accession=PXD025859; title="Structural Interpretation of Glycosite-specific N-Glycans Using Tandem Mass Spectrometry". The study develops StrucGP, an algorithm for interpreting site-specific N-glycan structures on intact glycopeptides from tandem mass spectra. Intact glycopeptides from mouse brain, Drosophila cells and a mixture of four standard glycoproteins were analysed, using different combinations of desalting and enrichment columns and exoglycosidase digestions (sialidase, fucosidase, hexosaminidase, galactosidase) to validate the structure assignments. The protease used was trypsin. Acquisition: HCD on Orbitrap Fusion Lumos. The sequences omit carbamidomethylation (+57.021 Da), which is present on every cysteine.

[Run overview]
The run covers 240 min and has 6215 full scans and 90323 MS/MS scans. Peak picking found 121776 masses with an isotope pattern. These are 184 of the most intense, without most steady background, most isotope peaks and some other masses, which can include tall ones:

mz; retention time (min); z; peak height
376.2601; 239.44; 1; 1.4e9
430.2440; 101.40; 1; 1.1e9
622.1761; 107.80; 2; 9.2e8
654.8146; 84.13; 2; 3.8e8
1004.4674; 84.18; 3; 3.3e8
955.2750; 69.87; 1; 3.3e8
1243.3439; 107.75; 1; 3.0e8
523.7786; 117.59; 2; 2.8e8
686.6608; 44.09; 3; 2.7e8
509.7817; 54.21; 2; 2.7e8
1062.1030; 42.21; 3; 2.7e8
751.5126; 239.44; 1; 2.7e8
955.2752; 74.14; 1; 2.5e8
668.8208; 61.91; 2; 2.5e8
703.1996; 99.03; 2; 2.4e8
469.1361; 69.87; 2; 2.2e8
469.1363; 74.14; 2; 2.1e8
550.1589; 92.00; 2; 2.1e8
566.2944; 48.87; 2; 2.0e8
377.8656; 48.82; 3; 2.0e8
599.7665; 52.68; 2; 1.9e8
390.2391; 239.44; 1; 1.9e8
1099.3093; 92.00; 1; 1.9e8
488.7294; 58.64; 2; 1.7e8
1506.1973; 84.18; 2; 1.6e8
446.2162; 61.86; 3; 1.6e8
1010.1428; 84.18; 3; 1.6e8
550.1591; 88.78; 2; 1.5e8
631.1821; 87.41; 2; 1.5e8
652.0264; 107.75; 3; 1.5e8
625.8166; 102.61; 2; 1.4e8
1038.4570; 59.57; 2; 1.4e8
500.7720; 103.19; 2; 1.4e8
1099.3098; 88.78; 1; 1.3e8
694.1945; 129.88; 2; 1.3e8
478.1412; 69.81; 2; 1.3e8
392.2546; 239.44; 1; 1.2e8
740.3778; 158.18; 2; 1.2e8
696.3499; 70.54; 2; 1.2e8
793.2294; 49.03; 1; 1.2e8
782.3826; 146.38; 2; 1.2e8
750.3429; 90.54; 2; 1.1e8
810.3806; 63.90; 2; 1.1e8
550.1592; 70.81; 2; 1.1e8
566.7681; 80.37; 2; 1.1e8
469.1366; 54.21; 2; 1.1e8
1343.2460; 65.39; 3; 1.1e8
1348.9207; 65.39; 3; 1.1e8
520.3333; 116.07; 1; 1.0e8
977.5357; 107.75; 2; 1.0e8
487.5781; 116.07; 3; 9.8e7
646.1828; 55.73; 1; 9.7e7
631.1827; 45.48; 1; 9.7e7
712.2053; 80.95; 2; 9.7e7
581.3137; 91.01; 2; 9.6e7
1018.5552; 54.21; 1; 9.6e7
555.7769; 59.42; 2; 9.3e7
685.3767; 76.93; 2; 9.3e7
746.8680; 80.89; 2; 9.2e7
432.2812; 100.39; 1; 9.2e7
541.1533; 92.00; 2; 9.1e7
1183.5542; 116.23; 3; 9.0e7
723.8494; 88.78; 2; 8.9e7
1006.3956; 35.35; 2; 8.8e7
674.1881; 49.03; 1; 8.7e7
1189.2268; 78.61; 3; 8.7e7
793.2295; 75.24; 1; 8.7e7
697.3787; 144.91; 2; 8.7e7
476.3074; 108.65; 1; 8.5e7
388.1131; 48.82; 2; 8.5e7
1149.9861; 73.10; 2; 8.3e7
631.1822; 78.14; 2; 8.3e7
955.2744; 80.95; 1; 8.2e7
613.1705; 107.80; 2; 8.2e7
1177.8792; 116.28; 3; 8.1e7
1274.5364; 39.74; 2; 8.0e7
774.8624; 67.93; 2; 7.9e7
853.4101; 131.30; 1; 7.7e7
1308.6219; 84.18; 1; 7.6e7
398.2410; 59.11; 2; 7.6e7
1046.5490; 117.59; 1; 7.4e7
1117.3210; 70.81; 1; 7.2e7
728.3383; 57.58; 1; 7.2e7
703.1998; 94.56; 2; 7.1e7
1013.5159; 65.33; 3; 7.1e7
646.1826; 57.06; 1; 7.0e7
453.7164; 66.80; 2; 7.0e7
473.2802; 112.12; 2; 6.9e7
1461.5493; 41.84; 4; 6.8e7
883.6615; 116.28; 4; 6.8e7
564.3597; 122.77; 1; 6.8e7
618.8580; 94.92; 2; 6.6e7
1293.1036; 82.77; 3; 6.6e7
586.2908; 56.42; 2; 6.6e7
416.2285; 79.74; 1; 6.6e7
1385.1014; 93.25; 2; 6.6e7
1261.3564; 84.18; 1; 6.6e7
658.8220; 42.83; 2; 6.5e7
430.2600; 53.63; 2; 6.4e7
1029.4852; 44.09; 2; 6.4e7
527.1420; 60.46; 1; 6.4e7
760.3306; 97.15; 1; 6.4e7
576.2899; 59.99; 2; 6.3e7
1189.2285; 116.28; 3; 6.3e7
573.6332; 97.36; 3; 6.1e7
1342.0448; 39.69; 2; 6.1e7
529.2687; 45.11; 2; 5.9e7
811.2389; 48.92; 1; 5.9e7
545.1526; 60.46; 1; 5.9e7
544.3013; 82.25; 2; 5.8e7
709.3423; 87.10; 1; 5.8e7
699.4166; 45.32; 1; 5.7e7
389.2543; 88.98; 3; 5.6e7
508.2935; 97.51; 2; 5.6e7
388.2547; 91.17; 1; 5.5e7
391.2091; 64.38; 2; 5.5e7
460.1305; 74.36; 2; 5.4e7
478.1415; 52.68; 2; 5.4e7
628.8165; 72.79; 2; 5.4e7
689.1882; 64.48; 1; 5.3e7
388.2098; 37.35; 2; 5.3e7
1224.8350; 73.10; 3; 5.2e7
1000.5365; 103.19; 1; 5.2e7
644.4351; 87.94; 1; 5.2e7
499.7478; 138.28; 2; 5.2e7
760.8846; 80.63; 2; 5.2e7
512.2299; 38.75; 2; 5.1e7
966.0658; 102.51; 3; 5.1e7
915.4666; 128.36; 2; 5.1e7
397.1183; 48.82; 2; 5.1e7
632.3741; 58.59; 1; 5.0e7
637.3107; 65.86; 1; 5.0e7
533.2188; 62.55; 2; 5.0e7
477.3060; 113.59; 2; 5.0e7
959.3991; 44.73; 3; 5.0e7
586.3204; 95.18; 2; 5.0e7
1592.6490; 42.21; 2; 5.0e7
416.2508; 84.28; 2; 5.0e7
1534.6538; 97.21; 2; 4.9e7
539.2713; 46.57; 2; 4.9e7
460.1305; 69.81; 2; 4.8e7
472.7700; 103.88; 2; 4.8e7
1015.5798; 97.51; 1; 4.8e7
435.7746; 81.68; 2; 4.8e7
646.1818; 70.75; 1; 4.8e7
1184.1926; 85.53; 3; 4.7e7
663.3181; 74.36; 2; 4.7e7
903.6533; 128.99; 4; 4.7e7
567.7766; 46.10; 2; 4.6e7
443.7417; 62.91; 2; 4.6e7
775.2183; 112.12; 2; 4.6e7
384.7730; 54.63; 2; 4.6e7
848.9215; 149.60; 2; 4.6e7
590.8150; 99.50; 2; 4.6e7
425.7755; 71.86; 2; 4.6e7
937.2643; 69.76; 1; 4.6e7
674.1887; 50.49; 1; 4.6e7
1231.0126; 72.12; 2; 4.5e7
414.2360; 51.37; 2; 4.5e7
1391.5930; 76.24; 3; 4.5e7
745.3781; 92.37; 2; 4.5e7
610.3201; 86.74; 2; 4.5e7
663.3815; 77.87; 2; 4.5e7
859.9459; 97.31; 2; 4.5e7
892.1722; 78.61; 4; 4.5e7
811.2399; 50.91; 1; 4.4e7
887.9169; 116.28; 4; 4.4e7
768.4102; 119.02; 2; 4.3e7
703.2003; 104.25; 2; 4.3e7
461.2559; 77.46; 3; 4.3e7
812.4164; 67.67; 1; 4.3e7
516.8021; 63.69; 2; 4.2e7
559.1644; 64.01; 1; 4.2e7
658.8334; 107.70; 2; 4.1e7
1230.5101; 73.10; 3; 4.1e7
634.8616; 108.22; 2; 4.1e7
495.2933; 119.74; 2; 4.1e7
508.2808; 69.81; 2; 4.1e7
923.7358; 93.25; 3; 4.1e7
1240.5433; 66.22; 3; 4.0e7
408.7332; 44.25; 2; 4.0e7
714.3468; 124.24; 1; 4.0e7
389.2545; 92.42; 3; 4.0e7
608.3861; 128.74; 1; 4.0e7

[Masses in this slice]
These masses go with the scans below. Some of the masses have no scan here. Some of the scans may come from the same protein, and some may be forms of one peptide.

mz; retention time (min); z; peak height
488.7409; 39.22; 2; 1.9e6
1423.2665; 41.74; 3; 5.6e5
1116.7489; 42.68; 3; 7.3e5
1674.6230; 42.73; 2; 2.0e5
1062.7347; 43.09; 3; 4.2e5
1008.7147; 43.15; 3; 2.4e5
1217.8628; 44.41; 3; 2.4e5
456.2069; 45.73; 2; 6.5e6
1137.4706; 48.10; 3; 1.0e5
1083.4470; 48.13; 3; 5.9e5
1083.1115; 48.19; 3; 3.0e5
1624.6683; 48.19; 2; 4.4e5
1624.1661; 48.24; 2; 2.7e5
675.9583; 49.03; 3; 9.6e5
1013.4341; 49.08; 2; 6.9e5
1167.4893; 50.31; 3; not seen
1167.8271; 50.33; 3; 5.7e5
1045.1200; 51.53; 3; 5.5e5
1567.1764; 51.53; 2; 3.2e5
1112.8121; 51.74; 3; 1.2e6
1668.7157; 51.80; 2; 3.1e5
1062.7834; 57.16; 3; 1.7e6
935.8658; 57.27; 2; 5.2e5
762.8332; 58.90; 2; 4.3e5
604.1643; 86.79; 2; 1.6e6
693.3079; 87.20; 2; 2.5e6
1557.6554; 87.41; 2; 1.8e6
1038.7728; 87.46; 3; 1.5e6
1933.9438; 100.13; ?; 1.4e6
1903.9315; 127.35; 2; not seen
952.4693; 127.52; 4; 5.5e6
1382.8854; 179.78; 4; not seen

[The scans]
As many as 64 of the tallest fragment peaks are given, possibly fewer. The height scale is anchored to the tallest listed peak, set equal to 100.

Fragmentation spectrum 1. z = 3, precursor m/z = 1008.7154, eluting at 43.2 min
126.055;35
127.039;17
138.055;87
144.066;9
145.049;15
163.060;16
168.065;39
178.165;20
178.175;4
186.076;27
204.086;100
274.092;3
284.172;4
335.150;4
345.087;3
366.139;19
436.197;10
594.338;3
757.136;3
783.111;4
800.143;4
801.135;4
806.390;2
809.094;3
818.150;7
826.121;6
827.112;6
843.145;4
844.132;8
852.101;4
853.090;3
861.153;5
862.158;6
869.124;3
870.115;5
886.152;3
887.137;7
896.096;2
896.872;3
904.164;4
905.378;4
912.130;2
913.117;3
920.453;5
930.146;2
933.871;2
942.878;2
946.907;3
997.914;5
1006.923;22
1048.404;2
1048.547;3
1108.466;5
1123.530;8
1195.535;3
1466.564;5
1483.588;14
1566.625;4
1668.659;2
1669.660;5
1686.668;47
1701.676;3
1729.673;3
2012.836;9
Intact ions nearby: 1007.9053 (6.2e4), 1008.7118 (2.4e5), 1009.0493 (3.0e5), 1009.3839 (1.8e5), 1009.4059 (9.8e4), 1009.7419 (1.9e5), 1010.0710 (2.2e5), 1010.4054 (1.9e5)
Peak annotations: no assignments
Best candidate: no reliable match

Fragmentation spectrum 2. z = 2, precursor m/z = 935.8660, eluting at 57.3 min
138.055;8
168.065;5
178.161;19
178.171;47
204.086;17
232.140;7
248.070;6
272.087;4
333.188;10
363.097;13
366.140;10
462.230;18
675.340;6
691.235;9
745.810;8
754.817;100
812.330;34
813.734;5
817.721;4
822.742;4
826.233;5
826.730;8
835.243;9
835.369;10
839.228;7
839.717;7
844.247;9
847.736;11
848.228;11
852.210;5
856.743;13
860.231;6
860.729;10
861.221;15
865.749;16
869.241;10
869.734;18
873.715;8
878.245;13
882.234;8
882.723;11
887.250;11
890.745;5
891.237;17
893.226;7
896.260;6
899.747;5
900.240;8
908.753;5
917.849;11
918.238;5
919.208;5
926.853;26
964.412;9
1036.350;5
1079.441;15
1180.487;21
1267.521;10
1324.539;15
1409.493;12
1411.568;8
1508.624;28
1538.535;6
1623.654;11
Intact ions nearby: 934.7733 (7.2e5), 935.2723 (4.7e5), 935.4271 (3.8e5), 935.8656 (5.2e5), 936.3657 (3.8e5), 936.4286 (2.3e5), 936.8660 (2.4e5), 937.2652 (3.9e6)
Peak annotations: no assignments
Best candidate: no reliable match

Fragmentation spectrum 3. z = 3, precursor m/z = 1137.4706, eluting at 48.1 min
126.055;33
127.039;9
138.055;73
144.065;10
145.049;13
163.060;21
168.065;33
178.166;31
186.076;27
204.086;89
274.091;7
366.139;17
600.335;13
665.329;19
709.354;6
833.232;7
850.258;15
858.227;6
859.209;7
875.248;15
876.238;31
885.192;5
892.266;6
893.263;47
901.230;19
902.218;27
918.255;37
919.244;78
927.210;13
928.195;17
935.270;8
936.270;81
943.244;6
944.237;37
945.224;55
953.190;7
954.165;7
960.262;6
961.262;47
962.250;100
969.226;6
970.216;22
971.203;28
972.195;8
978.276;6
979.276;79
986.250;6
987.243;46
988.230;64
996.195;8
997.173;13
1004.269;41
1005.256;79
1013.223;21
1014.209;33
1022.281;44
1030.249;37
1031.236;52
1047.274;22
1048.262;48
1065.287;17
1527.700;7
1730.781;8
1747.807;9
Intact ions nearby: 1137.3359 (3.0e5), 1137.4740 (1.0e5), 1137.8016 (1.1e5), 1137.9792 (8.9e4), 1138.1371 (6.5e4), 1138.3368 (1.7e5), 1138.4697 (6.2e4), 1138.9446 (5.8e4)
Peak annotations: no assignments
Best candidate: no reliable match

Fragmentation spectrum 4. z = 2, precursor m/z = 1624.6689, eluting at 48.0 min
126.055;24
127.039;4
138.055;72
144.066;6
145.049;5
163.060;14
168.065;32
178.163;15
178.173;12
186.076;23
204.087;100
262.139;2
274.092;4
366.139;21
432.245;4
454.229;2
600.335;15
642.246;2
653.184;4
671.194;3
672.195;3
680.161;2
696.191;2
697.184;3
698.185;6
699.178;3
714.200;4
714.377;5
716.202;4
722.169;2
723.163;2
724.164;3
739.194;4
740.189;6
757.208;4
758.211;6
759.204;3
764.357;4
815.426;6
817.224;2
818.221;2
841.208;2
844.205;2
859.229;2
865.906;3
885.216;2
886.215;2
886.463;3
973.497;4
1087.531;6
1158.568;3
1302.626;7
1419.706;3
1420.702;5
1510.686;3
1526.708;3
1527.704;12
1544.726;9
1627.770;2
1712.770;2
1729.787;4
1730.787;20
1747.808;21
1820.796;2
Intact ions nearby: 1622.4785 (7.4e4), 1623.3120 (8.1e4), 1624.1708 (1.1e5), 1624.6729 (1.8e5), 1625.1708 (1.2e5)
Peak annotations:
- 262.139: y2
- 432.245: y4
- 600.335: y6
- 714.377: y7
- 815.426: y8
- 886.463: y9
- 973.497: y10
- 1087.531: y11
- 1158.568: y12
- 1302.626: y14
- 642.246: b7-NH3
- 138.055: HexNAc fragment oxonium
- 144.066: HexNAc fragment oxonium
- 168.065: HexNAc-2H2O oxonium
- 186.076: HexNAc-H2O oxonium
- 204.087: HexNAc oxonium
- 366.139: HexHexNAc oxonium
- 1544.726: Y0
- 1747.808: Y1
- 454.229: internal PAGLD
Best candidate: QNGSANSATNPAGLDK with an N-glycan of about 1703 Da, composition not settled, taking the precursor as the M+1 isotope peak
Match confidence: fairly confident
Source protein: Testican-2 (Spock2, Q9ER58)

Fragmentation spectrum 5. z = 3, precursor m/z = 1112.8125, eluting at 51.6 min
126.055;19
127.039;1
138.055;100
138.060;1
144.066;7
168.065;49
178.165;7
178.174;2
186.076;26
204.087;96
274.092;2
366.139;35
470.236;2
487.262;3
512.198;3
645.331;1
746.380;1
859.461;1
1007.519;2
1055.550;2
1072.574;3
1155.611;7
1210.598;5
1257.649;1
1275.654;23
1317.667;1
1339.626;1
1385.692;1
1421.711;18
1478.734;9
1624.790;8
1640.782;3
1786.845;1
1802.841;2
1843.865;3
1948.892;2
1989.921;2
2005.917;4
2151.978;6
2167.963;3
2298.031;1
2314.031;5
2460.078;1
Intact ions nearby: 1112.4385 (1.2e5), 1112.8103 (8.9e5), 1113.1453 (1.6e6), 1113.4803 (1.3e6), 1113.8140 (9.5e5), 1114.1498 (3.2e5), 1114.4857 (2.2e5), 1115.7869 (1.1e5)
Peak annotations:
- 487.262: y4
- 645.331: y6
- 746.380: y7
- 859.461: y8
- 470.236: y4-NH3
- 138.055: HexNAc fragment oxonium
- 144.066: HexNAc fragment oxonium
- 168.065: HexNAc-2H2O oxonium
- 186.076: HexNAc-H2O oxonium
- 204.087: HexNAc oxonium
- 366.139: HexHexNAc oxonium
- 512.198: HexHexNAcFuc oxonium
- 1072.574: Y0
- 1275.654: Y1
- 1421.711: Y1+Fuc
- 1478.734: Y2
- 1624.790: Y2+Fuc
- 1640.782: Y3
- 1802.841: Y4
Best candidate: VNLTGTPSQR carrying about 2264 Da of N-glycan of unsettled composition
Match confidence: fairly confident
Source protein: G-protein coupled receptor 37-like 1 (Gpr37l1, Q99JG2)

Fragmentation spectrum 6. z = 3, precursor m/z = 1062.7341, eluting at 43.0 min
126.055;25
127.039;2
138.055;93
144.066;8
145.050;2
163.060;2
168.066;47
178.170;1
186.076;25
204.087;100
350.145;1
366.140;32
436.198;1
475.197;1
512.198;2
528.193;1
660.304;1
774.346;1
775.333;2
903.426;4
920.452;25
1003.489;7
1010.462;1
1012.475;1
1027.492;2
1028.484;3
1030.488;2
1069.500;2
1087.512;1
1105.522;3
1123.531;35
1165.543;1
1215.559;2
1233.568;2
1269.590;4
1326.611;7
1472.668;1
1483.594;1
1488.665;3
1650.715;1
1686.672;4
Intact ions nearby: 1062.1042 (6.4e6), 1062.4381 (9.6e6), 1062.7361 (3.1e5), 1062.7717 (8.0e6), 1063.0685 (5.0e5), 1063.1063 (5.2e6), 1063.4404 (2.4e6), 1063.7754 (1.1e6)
Peak annotations: no assignments
Best candidate: none found

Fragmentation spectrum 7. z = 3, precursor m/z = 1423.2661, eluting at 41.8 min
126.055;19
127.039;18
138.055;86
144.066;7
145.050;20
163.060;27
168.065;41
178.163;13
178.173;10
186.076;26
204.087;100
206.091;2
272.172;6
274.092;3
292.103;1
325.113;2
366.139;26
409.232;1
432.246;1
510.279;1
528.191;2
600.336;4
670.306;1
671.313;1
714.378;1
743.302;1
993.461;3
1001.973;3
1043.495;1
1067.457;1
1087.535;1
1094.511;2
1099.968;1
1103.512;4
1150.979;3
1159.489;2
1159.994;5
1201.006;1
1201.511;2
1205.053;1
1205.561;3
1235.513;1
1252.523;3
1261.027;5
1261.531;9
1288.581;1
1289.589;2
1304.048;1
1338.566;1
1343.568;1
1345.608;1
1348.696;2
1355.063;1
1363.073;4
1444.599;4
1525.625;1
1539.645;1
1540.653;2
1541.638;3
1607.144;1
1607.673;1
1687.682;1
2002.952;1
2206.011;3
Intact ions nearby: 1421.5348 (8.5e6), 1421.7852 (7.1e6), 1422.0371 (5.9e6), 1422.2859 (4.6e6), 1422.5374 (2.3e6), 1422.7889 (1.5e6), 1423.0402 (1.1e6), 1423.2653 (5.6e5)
Peak annotations:
- 432.246: y4
- 600.336: y6
- 714.378: y7
- 1087.535: y11
- 138.055: HexNAc fragment oxonium
- 144.066: HexNAc fragment oxonium
- 168.065: HexNAc-2H2O oxonium
- 186.076: HexNAc-H2O oxonium
- 204.087: HexNAc oxonium
- 366.139: HexHexNAc oxonium
- 528.191: Hex2HexNAc oxonium
- 1001.973: Y0^2
- 1103.512: Y1^2
- 1205.053: Y2^2
- 2002.952: Y0
- 2206.011: Y1
- 1205.561: Y2^2 iso1
Best candidate: ENSKQNGSANSATNPAGLDK plus an N-glycan near 2264 Da; its composition is open, taking the precursor as the M+1 isotope peak
Match confidence: fairly confident
Source protein: Testican-2 (Spock2, Q9ER58)

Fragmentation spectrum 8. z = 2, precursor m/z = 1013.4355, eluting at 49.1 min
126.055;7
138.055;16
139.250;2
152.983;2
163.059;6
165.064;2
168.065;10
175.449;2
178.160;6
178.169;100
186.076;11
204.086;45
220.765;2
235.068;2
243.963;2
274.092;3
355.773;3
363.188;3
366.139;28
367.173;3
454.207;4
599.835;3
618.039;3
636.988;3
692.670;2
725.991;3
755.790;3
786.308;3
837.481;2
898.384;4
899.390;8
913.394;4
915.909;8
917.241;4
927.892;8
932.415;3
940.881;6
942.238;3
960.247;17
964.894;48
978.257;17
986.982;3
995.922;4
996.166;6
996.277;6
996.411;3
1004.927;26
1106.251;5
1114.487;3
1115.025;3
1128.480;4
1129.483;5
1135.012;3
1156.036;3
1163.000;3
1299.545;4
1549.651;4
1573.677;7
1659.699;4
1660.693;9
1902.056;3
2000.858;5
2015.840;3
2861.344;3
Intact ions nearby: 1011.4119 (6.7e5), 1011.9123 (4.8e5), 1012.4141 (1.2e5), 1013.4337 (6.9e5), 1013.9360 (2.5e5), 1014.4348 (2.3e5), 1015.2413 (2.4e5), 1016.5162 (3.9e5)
Peak annotations:
- 363.188: y3
- 913.394: y8
- 1128.480: y10
- 1659.699: y16
- 367.173: b4
- 454.207: b5
- 898.384: b10
- 1004.927: precursor-NH3^2
- 1129.483: y10 iso1
Best candidate: ATGHSGGGCISQGQSYDTDK
Match confidence: fairly confident
Source protein: Ketosamine-3-kinase (Fn3krp, Q8K274)

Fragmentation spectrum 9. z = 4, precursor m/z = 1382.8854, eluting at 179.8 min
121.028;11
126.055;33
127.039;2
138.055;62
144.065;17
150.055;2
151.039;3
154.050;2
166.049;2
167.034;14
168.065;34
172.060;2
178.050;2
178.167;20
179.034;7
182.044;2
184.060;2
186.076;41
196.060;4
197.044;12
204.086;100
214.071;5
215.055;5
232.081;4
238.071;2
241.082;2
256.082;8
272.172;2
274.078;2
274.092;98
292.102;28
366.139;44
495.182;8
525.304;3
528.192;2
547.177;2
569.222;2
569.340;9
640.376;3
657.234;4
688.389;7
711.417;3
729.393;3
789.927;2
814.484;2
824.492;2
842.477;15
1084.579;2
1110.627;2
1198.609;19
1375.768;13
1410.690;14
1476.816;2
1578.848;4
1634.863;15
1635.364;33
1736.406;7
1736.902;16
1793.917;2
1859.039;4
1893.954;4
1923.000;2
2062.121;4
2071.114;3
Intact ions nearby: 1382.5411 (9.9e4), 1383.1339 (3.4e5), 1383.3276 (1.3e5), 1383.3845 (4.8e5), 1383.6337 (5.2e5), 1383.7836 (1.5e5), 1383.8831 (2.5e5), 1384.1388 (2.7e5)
Peak annotations:
- 272.172: y2
- 569.340: y5
- 640.376: y6
- 711.417: y7
- 824.492: y8
- 1110.627: y11
- 1375.768: y14
- 688.389: y14^2
- 1476.816: y15
- 1859.039: y19
- 2071.114: y21
- 525.304: b5
- 729.393: b7
- 842.477: b8
- 1198.609: b12
- 1410.690: b14
- 1893.954: b19
- 1084.579: y22-H2O^2
- 814.484: a8
- 138.055: HexNAc fragment oxonium
- 144.065: HexNAc fragment oxonium
- 168.065: HexNAc-2H2O oxonium
- 186.076: HexNAc-H2O oxonium
- 204.086: HexNAc oxonium
- 274.092: NeuAc-H2O oxonium
- 292.102: NeuAc oxonium
- 366.139: HexHexNAc oxonium
- 528.192: Hex2HexNAc oxonium
- 657.234: HexHexNAcNeuAc oxonium
- 1634.863: Y0^2
- 1736.406: Y1^2
- 569.222: internal PGSDPD
- 1635.364: Y0^2 iso1
- 1736.902: Y1^2 iso1
Best candidate: KGPEIGFLPGSDPDPTLATPPAGQTLAAPSLPR plus O-linked sugar of composition HexNAc3Hex3NeuAc4 (+2259.778 Da), site not determined
Match confidence: fairly confident
Source protein: Seizure 6-like protein 2 (Sez6l2, Q4V9Z5)

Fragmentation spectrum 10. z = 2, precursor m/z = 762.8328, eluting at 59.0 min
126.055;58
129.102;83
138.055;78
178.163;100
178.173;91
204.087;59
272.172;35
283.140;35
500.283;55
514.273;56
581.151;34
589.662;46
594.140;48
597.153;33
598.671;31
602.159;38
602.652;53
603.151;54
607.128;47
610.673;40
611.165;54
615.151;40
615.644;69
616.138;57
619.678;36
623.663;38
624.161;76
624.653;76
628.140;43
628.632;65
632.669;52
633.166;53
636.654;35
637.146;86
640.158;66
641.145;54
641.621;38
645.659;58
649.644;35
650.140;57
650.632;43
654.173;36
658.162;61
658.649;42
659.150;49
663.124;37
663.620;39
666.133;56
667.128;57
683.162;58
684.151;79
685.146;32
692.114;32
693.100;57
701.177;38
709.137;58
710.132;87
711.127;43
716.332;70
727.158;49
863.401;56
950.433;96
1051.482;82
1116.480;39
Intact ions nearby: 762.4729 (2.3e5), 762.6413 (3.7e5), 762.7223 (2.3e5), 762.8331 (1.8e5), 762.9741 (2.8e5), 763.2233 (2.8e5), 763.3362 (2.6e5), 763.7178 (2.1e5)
Peak annotations:
- 272.172: y2
- 514.273: y4
- 716.332: y6
- 863.401: y7
- 950.433: y8
- 1051.482: y9
Best candidate: ESEQTSFSDQNPR
Match confidence: fairly confident
Source protein: Rho guanine nucleotide exchange factor 33 (Arhgef33, Q8BW86)

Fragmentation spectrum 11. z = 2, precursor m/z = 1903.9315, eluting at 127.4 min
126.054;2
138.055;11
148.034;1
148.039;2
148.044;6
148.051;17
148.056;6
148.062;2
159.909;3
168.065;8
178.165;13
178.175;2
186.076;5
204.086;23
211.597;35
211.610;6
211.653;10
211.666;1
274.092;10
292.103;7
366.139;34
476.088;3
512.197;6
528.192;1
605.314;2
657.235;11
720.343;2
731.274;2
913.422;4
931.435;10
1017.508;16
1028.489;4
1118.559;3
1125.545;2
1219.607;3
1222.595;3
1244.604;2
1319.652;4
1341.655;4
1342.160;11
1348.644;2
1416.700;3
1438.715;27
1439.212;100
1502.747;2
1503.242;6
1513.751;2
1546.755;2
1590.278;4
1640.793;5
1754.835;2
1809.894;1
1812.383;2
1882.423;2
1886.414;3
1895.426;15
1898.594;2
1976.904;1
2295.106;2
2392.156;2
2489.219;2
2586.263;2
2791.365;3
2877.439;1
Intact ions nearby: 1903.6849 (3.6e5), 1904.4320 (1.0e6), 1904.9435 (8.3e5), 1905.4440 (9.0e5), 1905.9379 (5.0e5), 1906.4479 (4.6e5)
Peak annotations:
- 605.314: y5
- 720.343: y6
- 1017.508: y9
- 1118.559: y10
- 1219.607: y11
- 1348.644: y12
- 1244.604: y23^2
- 1341.655: y25^2
- 1438.715: y27^2
- 1502.747: y28^2
- 931.435: b9
- 1028.489: b10
- 1125.545: b11
- 1222.595: b12
- 1319.652: b13
- 1416.700: b14
- 1513.751: b15
- 913.422: b9-H2O
- 1895.426: precursor-NH3^2
- 1342.160: y25^2 iso1
- 1503.242: y28^2 iso1
Best candidate: ALDEVTSSQPPPPPPPPPPTQEAQETTPSLDEELSK
Match confidence: fairly confident
Source protein: Drebrin (Dbn1, Q9QXS6)

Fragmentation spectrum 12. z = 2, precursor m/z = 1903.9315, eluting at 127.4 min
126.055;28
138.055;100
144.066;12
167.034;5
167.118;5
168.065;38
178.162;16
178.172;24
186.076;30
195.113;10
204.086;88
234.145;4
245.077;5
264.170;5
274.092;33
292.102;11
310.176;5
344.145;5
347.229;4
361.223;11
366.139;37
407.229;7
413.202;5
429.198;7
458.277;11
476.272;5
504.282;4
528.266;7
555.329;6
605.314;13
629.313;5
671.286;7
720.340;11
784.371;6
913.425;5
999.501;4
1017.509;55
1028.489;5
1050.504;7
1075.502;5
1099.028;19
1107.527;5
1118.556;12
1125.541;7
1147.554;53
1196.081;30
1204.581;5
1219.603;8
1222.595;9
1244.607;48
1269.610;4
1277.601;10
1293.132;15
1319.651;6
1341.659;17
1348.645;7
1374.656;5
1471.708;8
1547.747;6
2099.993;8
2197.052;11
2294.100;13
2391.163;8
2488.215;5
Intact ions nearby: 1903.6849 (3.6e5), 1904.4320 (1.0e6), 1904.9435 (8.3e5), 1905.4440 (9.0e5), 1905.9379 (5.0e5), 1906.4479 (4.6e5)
Same precursor as scan 11 and at about the same time. The peaks in common include scan 11's y5, y6, y9, y10, y11, y12, y23^2 and y25^2.
Peak annotations:
- 234.145: y2
- 347.229: y3
- 476.272: y4
- 605.314: y5
- 720.340: y6
- 1017.509: y9
- 1118.556: y10
- 1219.603: y11
- 1348.645: y12
- 1547.747: y14
- 2099.993: y19
- 1050.504: y19^2
- 2197.052: y20
- 1099.028: y20^2
- 2294.100: y21
- 1147.554: y21^2
- 2391.163: y22
- 1196.081: y22^2
- 2488.215: y23
- 1244.607: y23^2
- 1293.132: y24^2
- 1341.659: y25^2
- 429.198: b4
- 528.266: b5
- 629.313: b6
- 1028.489: b10
- 1125.541: b11
- 1222.595: b12
- 1319.651: b13
- 999.501: y9-H2O
- 167.118: b2-H2O
- 913.425: b9-H2O
- 1107.527: b11-H2O
- 1204.581: b12-H2O
- 195.113: internal PP
- 245.077: internal DE
- 344.145: internal DEV
- 413.202: internal PSLD
- 671.286: internal PSLDEE
Best candidate: ALDEVTSSQPPPPPPPPPPTQEAQETTPSLDEELSK
Match confidence: confident
Source protein: Drebrin (Dbn1, Q9QXS6)

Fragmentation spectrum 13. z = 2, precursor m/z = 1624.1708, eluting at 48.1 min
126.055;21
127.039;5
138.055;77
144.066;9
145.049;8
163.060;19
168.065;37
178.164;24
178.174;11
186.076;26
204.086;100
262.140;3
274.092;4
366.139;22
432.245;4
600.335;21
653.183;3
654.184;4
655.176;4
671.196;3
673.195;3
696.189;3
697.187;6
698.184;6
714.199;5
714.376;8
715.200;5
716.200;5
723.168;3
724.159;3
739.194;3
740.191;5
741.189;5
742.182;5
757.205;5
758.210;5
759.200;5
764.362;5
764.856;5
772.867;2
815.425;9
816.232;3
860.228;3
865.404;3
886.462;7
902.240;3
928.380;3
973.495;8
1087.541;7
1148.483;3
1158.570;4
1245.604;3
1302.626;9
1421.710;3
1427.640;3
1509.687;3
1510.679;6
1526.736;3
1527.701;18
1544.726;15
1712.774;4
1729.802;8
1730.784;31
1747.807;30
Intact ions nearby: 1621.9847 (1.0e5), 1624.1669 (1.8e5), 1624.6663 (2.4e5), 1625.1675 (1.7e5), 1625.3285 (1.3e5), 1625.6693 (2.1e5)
Peak annotations:
- 262.140: y2
- 432.245: y4
- 600.335: y6
- 714.376: y7
- 815.425: y8
- 886.462: y9
- 973.495: y10
- 1087.541: y11
- 1158.570: y12
- 1245.604: y13
- 1302.626: y14
- 928.380: b10-NH3
- 138.055: HexNAc fragment oxonium
- 144.066: HexNAc fragment oxonium
- 168.065: HexNAc-2H2O oxonium
- 186.076: HexNAc-H2O oxonium
- 204.086: HexNAc oxonium
- 366.139: HexHexNAc oxonium
- 772.867: Y0^2
- 1544.726: Y0
- 1747.807: Y1
Best candidate: QNGSANSATNPAGLDK, glycosylated (about 1703 Da of glycan, composition uncertain)
Match confidence: fairly confident
Source protein: Testican-2 (Spock2, Q9ER58)

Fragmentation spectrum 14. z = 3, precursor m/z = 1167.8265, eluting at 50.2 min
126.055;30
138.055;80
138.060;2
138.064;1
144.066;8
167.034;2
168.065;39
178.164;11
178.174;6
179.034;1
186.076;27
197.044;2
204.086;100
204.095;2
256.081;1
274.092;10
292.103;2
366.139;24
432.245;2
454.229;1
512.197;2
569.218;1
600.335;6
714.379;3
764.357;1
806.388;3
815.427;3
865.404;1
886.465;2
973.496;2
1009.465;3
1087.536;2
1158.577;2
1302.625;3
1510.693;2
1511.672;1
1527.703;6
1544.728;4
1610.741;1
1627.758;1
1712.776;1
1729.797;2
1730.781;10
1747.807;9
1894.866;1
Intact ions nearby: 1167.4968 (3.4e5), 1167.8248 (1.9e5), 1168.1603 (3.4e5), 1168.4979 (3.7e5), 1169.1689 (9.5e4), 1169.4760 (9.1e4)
Peak annotations:
- 432.245: y4
- 600.335: y6
- 714.379: y7
- 815.427: y8
- 886.465: y9
- 973.496: y10
- 1087.536: y11
- 1158.577: y12
- 1302.625: y14
- 138.055: HexNAc fragment oxonium
- 144.066: HexNAc fragment oxonium
- 168.065: HexNAc-2H2O oxonium
- 186.076: HexNAc-H2O oxonium
- 204.086: HexNAc oxonium
- 366.139: HexHexNAc oxonium
- 512.197: HexHexNAcFuc oxonium
- 1544.728: Y0
- 1747.807: Y1
- 454.229: internal PAGLD
Best candidate: QNGSANSATNPAGLDK, glycosylated (about 1956 Da of glycan, composition uncertain), taking the precursor as the M+1 isotope peak
Match confidence: fairly confident
Source protein: Testican-2 (Spock2, Q9ER58)

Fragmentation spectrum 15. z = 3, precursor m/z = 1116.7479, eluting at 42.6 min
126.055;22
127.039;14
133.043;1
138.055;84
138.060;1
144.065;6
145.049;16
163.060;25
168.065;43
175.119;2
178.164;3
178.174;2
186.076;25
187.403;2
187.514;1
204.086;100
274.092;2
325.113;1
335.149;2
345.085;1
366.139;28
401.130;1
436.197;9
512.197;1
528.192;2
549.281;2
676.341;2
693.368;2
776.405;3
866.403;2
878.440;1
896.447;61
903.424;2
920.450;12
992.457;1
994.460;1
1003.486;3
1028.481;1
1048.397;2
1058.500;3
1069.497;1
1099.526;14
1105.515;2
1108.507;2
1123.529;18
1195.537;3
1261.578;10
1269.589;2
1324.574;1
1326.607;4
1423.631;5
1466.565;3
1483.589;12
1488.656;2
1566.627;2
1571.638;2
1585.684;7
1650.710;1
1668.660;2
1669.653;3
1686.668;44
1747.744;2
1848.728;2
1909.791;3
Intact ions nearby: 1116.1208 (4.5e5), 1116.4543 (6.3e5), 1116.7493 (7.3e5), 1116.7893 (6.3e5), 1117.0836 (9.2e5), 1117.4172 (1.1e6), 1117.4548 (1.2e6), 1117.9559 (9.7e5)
Peak annotations:
- 175.119: y1
- 335.149: y2
- 436.197: y3
- 549.281: y4
- 992.457: y8
- 1048.397: b9
- 345.085: b3-H2O
- 138.055: HexNAc fragment oxonium
- 144.065: HexNAc fragment oxonium
- 168.065: HexNAc-2H2O oxonium
- 186.076: HexNAc-H2O oxonium
- 204.086: HexNAc oxonium
- 366.139: HexHexNAc oxonium
- 528.192: Hex2HexNAc oxonium
- 1483.589: Y0
- 1686.668: Y1
- 133.043: imm(C(cam))
Best candidate: DSCESNQNITCR plus an N-glycan near 1865 Da; its composition is open
Match confidence: fairly confident
Source protein: Integrin alpha-1 (Itga1, Q3V3R4)

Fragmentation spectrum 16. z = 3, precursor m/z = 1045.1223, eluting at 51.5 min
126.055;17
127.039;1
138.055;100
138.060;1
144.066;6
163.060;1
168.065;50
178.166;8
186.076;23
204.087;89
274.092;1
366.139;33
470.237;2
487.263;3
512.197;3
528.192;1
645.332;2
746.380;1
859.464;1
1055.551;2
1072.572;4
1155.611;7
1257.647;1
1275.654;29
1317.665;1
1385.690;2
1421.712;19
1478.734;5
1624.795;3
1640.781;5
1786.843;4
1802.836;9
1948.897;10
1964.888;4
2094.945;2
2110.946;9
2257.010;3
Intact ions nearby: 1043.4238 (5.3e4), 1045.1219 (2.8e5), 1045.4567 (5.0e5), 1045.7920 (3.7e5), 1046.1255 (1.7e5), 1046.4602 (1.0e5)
Peak annotations:
- 487.263: y4
- 645.332: y6
- 746.380: y7
- 859.464: y8
- 470.237: y4-NH3
- 138.055: HexNAc fragment oxonium
- 144.066: HexNAc fragment oxonium
- 168.065: HexNAc-2H2O oxonium
- 186.076: HexNAc-H2O oxonium
- 204.087: HexNAc oxonium
- 366.139: HexHexNAc oxonium
- 512.197: HexHexNAcFuc oxonium
- 528.192: Hex2HexNAc oxonium
- 1072.572: Y0
- 1275.654: Y1
- 1421.712: Y1+Fuc
- 1478.734: Y2
- 1624.795: Y2+Fuc
- 1640.781: Y3
- 1802.836: Y4
- 1964.888: Y5
Best candidate: VNLTGTPSQR with an N-glycan of about 2061 Da, composition not settled
Match confidence: fairly confident
Source protein: G-protein coupled receptor 37-like 1 (Gpr37l1, Q99JG2)

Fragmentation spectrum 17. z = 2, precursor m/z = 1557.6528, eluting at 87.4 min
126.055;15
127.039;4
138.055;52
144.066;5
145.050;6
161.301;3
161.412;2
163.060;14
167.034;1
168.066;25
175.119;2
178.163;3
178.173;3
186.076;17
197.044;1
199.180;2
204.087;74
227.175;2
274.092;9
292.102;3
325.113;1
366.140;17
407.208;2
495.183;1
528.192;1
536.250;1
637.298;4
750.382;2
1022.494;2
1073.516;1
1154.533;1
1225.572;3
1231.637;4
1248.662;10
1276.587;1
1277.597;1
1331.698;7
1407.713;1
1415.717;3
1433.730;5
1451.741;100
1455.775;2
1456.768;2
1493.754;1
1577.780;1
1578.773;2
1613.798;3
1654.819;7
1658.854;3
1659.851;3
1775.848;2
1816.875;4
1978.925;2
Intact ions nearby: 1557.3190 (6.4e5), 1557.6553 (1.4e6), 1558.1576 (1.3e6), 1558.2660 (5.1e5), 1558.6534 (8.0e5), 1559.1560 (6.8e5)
Peak annotations:
- 175.119: y1
- 407.208: y3
- 536.250: y4
- 637.298: y5
- 750.382: y6
- 1022.494: y9
- 227.175: b2
- 199.180: a2
- 138.055: HexNAc fragment oxonium
- 144.066: HexNAc fragment oxonium
- 168.066: HexNAc-2H2O oxonium
- 186.076: HexNAc-H2O oxonium
- 204.087: HexNAc oxonium
- 366.140: HexHexNAc oxonium
- 528.192: Hex2HexNAc oxonium
- 1248.662: Y0
- 1451.741: Y1
- 1654.819: Y2
- 1816.875: Y3
- 1978.925: Y4
Best candidate: LIASNITETMR, glycosylated (about 1865 Da of glycan, composition uncertain), taking the precursor as the M+1 isotope peak
Match confidence: fairly confident
Source protein: NPC intracellular cholesterol transporter 1 (Npc1, O35604)

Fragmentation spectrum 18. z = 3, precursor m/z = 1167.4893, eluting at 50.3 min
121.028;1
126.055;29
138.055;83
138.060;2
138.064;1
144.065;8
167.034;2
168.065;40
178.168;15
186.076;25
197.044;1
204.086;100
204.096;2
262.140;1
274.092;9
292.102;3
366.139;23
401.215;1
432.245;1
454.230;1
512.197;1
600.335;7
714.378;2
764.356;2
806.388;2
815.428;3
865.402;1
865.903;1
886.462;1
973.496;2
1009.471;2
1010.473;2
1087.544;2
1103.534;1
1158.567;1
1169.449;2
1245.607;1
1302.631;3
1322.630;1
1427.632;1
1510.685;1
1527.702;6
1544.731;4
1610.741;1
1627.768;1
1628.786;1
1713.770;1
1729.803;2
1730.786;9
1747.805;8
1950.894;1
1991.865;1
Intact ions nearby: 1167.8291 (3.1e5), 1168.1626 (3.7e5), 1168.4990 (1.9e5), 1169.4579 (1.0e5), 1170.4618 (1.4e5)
Peak annotations:
- 262.140: y2
- 432.245: y4
- 600.335: y6
- 714.378: y7
- 815.428: y8
- 886.462: y9
- 973.496: y10
- 1087.544: y11
- 1158.567: y12
- 1245.607: y13
- 1302.631: y14
- 138.055: HexNAc fragment oxonium
- 144.065: HexNAc fragment oxonium
- 168.065: HexNAc-2H2O oxonium
- 186.076: HexNAc-H2O oxonium
- 204.086: HexNAc oxonium
- 366.139: HexHexNAc oxonium
- 512.197: HexHexNAcFuc oxonium
- 1544.731: Y0
- 1747.805: Y1
- 1950.894: Y2
- 454.230: internal PAGLD
Best candidate: QNGSANSATNPAGLDK, glycosylated (about 1956 Da of glycan, composition uncertain)
Match confidence: fairly confident
Source protein: Testican-2 (Spock2, Q9ER58)

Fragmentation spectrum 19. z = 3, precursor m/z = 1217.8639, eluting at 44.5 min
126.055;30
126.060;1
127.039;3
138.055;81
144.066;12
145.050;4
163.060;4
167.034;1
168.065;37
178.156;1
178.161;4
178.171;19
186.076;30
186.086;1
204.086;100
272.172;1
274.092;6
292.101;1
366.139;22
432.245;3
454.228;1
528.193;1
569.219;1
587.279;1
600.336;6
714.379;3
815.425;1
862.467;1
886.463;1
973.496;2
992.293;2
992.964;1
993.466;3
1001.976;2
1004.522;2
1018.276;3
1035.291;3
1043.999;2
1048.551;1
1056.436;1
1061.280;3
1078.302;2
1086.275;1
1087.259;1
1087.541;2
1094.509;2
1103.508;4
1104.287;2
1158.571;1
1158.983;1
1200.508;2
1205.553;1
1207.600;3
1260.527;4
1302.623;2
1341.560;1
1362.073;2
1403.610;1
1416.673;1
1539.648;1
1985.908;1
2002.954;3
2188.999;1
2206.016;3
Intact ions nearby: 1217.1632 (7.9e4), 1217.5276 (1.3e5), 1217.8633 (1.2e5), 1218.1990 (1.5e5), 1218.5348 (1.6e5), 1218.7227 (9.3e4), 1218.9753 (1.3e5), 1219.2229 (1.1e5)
Peak annotations:
- 432.245: y4
- 600.336: y6
- 714.379: y7
- 815.425: y8
- 886.463: y9
- 973.496: y10
- 1087.541: y11
- 1158.571: y12
- 1302.623: y14
- 1416.673: y15
- 587.279: b5
- 1403.610: b14
- 138.055: HexNAc fragment oxonium
- 144.066: HexNAc fragment oxonium
- 168.065: HexNAc-2H2O oxonium
- 186.076: HexNAc-H2O oxonium
- 204.086: HexNAc oxonium
- 366.139: HexHexNAc oxonium
- 528.193: Hex2HexNAc oxonium
- 1001.976: Y0^2
- 1103.508: Y1^2
- 2002.954: Y0
- 2206.016: Y1
- 186.086: internal AN
- 454.228: internal PAGLD
Best candidate: ENSKQNGSANSATNPAGLDK with an N-glycan of about 1648 Da, composition not settled, taking the precursor as the M+1 isotope peak
Match confidence: fairly confident
Source protein: Testican-2 (Spock2, Q9ER58)

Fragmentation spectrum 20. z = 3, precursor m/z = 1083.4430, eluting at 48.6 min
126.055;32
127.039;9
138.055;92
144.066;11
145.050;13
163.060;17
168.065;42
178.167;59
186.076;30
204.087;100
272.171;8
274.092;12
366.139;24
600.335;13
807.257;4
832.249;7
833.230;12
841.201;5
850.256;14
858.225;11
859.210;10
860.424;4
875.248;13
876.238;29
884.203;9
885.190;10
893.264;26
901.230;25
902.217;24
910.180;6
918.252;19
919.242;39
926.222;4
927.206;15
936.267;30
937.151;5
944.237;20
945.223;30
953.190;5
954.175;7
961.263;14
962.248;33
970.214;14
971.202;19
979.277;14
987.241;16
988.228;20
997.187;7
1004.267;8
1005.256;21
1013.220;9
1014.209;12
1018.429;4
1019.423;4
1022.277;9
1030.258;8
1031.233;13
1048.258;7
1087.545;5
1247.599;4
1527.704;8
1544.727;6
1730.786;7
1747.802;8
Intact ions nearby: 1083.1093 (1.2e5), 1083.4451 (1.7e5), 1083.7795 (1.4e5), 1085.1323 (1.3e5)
Peak annotations: no assignments
Best candidate: no peptide assigned

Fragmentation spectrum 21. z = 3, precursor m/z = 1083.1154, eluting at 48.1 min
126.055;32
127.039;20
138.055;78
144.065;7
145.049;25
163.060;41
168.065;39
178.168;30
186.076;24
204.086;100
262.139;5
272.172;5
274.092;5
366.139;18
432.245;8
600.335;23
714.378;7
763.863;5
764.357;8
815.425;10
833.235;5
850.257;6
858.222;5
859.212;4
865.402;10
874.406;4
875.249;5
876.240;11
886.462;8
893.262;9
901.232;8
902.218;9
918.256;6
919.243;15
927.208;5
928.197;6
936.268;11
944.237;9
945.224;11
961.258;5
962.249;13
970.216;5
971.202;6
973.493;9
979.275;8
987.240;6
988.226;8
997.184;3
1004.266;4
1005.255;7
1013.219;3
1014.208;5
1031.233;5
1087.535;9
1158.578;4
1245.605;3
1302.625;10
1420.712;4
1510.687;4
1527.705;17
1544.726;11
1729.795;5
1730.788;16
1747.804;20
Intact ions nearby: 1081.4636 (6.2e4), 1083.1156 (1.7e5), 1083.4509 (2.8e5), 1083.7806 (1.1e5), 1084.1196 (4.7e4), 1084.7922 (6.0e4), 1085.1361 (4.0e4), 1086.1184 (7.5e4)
Peak annotations:
- 262.139: y2
- 432.245: y4
- 600.335: y6
- 714.378: y7
- 815.425: y8
- 886.462: y9
- 973.493: y10
- 1087.535: y11
- 1158.578: y12
- 1245.605: y13
- 1302.625: y14
- 138.055: HexNAc fragment oxonium
- 144.065: HexNAc fragment oxonium
- 168.065: HexNAc-2H2O oxonium
- 186.076: HexNAc-H2O oxonium
- 204.086: HexNAc oxonium
- 366.139: HexHexNAc oxonium
- 874.406: Y1^2
- 1544.726: Y0
- 1747.804: Y1
Best candidate: QN(HexNAc2Hex8)GSANSATNPAGLDK
Match confidence: fairly confident
Source protein: Testican-2 (Spock2, Q9ER58)

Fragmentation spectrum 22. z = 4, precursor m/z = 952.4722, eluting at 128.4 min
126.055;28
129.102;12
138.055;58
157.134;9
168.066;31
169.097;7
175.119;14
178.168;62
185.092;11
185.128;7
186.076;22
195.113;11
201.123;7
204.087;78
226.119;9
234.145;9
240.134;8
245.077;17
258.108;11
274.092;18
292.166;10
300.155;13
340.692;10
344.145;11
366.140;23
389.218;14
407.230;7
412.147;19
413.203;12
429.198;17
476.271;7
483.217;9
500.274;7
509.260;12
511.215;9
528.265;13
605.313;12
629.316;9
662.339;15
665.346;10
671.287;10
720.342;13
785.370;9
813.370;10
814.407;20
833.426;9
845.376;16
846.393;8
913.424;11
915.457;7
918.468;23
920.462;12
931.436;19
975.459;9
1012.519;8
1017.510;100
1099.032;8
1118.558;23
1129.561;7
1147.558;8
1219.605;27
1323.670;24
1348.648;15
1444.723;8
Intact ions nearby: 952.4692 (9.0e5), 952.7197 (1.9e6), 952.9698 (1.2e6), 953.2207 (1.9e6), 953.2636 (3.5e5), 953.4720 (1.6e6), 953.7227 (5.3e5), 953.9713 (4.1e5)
The same neutral mass as scan 11, at another charge. Shared peaks include that scan's b9, y5, y6, y9, y10, y11 and y12.
Peak annotations:
- 234.145: y2
- 476.271: y4
- 605.313: y5
- 720.342: y6
- 833.426: y7
- 920.462: y8
- 1017.510: y9
- 509.260: y9^2
- 1118.558: y10
- 1219.605: y11
- 1348.648: y12
- 1099.032: y20^2
- 1147.558: y21^2
- 185.128: b2
- 300.155: b3
- 429.198: b4
- 528.265: b5
- 629.316: b6
- 931.436: b9
- 129.102: y1-H2O
- 785.370: b8-H2O
- 913.424: b9-H2O
- 157.134: a2
- 500.274: a5
- 292.166: internal PPP
- 344.145: internal DEV
- 389.218: internal PPPP
- 413.203: internal PSLD
- 671.287: internal PSLDEE
Best candidate: ALDEVTSSQPPPPPPPPPPTQEAQETTPSLDEELSK
Match confidence: confident
Source protein: Drebrin (Dbn1, Q9QXS6)

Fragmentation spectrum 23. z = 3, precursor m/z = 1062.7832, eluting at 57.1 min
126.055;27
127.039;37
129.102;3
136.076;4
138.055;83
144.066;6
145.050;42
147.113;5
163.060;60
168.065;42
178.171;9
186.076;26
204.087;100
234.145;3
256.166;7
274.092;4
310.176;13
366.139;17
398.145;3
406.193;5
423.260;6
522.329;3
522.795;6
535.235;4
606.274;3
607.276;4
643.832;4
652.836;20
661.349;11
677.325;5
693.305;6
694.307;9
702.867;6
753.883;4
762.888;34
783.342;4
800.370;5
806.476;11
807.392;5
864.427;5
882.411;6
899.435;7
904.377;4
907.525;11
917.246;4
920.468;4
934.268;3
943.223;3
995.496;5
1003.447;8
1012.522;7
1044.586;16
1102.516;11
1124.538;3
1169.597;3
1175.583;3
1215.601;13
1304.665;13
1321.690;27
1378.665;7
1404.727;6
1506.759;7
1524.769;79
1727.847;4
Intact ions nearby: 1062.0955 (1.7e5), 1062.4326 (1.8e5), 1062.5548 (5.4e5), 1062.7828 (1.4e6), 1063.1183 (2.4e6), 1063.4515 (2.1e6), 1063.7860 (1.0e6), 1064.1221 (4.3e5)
Peak annotations:
- 147.113: y1
- 310.176: y2
- 423.260: y3
- 522.329: y4
- 806.476: y7
- 907.525: y8
- 1044.586: y9
- 522.795: y9^2
- 800.370: b7
- 899.435: b8
- 1012.522: b9
- 1175.583: b10
- 129.102: y1-H2O
- 398.145: b3-NH3
- 783.342: b7-NH3
- 882.411: b8-NH3
- 995.496: b9-NH3
- 138.055: HexNAc fragment oxonium
- 144.066: HexNAc fragment oxonium
- 168.065: HexNAc-2H2O oxonium
- 186.076: HexNAc-H2O oxonium
- 204.087: HexNAc oxonium
- 366.139: HexHexNAc oxonium
- 661.349: Y0^2
- 762.888: Y1^2
- 864.427: Y2^2
- 1321.690: Y0
- 1524.769: Y1
- 1727.847: Y2
- 136.076: imm(Y)
Best candidate: YN(HexNAc2Hex9)HTGQVVIYK
Match confidence: fairly confident
Source protein: Integrin alpha-1 (Itga1, Q3V3R4)

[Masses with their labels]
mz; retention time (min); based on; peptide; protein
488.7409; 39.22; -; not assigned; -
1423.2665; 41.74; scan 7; ENSKQNGSANSATNPAGLDK with an N-glycan of about 2264 Da, composition not settled, taking the precursor as the M+1 isotope peak; Spock2
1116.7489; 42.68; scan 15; DSCESNQNITCR with an N-glycan of about 1865 Da, composition not settled; Itga1
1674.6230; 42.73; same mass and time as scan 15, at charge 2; DSCESNQNITCR, glycosylated (about 1865 Da of glycan, composition uncertain); Itga1
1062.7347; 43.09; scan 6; not assigned; -
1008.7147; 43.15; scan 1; not assigned; -
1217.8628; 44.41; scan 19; ENSKQNGSANSATNPAGLDK with an N-glycan of about 1648 Da, composition not settled, taking the precursor as the M+1 isotope peak; Spock2
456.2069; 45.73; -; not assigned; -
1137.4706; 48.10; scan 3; not assigned; -
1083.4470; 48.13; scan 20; not assigned; -
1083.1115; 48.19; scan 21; QN(HexNAc2Hex8)GSANSATNPAGLDK; Spock2
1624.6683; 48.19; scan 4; QNGSANSATNPAGLDK, glycosylated (about 1703 Da of glycan, composition uncertain), taking the precursor as the M+1 isotope peak; Spock2
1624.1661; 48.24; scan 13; QNGSANSATNPAGLDK, glycosylated (about 1703 Da of glycan, composition uncertain); Spock2
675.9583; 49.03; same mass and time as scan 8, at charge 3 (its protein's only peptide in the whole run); ATGHSGGGCISQGQSYDTDK; Fn3krp (rests on one peptide)
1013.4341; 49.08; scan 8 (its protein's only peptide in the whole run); ATGHSGGGCISQGQSYDTDK; Fn3krp (rests on one peptide)
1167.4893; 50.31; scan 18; QNGSANSATNPAGLDK carrying about 1956 Da of N-glycan of unsettled composition; Spock2
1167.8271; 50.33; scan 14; QNGSANSATNPAGLDK plus an N-glycan near 1956 Da; its composition is open, taking the precursor as the M+1 isotope peak; Spock2
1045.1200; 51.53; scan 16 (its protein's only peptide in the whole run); VNLTGTPSQR plus an N-glycan near 2061 Da; its composition is open; Gpr37l1 (rests on one peptide)
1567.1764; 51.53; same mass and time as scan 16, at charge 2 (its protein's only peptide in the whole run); VNLTGTPSQR carrying about 2061 Da of N-glycan of unsettled composition; Gpr37l1 (rests on one peptide)
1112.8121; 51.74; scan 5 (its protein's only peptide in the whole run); VNLTGTPSQR with an N-glycan of about 2264 Da, composition not settled; Gpr37l1 (rests on one peptide)
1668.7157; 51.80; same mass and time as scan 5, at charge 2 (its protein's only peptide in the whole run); VNLTGTPSQR carrying about 2264 Da of N-glycan of unsettled composition; Gpr37l1 (rests on one peptide)
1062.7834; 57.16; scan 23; YN(HexNAc2Hex9)HTGQVVIYK; Itga1
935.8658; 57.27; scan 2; not assigned; -
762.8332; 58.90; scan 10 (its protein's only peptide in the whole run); ESEQTSFSDQNPR; Arhgef33 (rests on one peptide)
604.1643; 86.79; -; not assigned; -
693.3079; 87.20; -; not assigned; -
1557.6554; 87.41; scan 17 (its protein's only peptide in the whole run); LIASNITETMR plus an N-glycan near 1865 Da; its composition is open, taking the precursor as the M+1 isotope peak; Npc1 (rests on one peptide)
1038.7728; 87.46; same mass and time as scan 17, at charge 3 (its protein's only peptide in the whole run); LIASNITETMR carrying about 1865 Da of N-glycan of unsettled composition, taking the precursor as the M+1 isotope peak; Npc1 (rests on one peptide)
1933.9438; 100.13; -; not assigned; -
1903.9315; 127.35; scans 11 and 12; ALDEVTSSQPPPPPPPPPPTQEAQETTPSLDEELSK; Dbn1
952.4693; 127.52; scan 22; ALDEVTSSQPPPPPPPPPPTQEAQETTPSLDEELSK; Dbn1
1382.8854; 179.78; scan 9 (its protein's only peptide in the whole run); KGPEIGFLPGSDPDPTLATPPAGQTLAAPSLPR, carrying O-linked sugar of composition HexNAc3Hex3NeuAc4 (+2259.778 Da) at an undetermined site; Sez6l2 (rests on one peptide)

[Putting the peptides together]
- Scans 4, 7, 13, 14, 18, 19 and 21: 2 peptides of Testican-2 (Spock2, Q9ER58). These scans cover residues 220-239 of its 423 residues.
- Scans 15 and 23: 2 peptides of Integrin alpha-1 (Itga1, Q3V3R4). These scans cover residues 458-468 and 875-886 of its 1179 residues.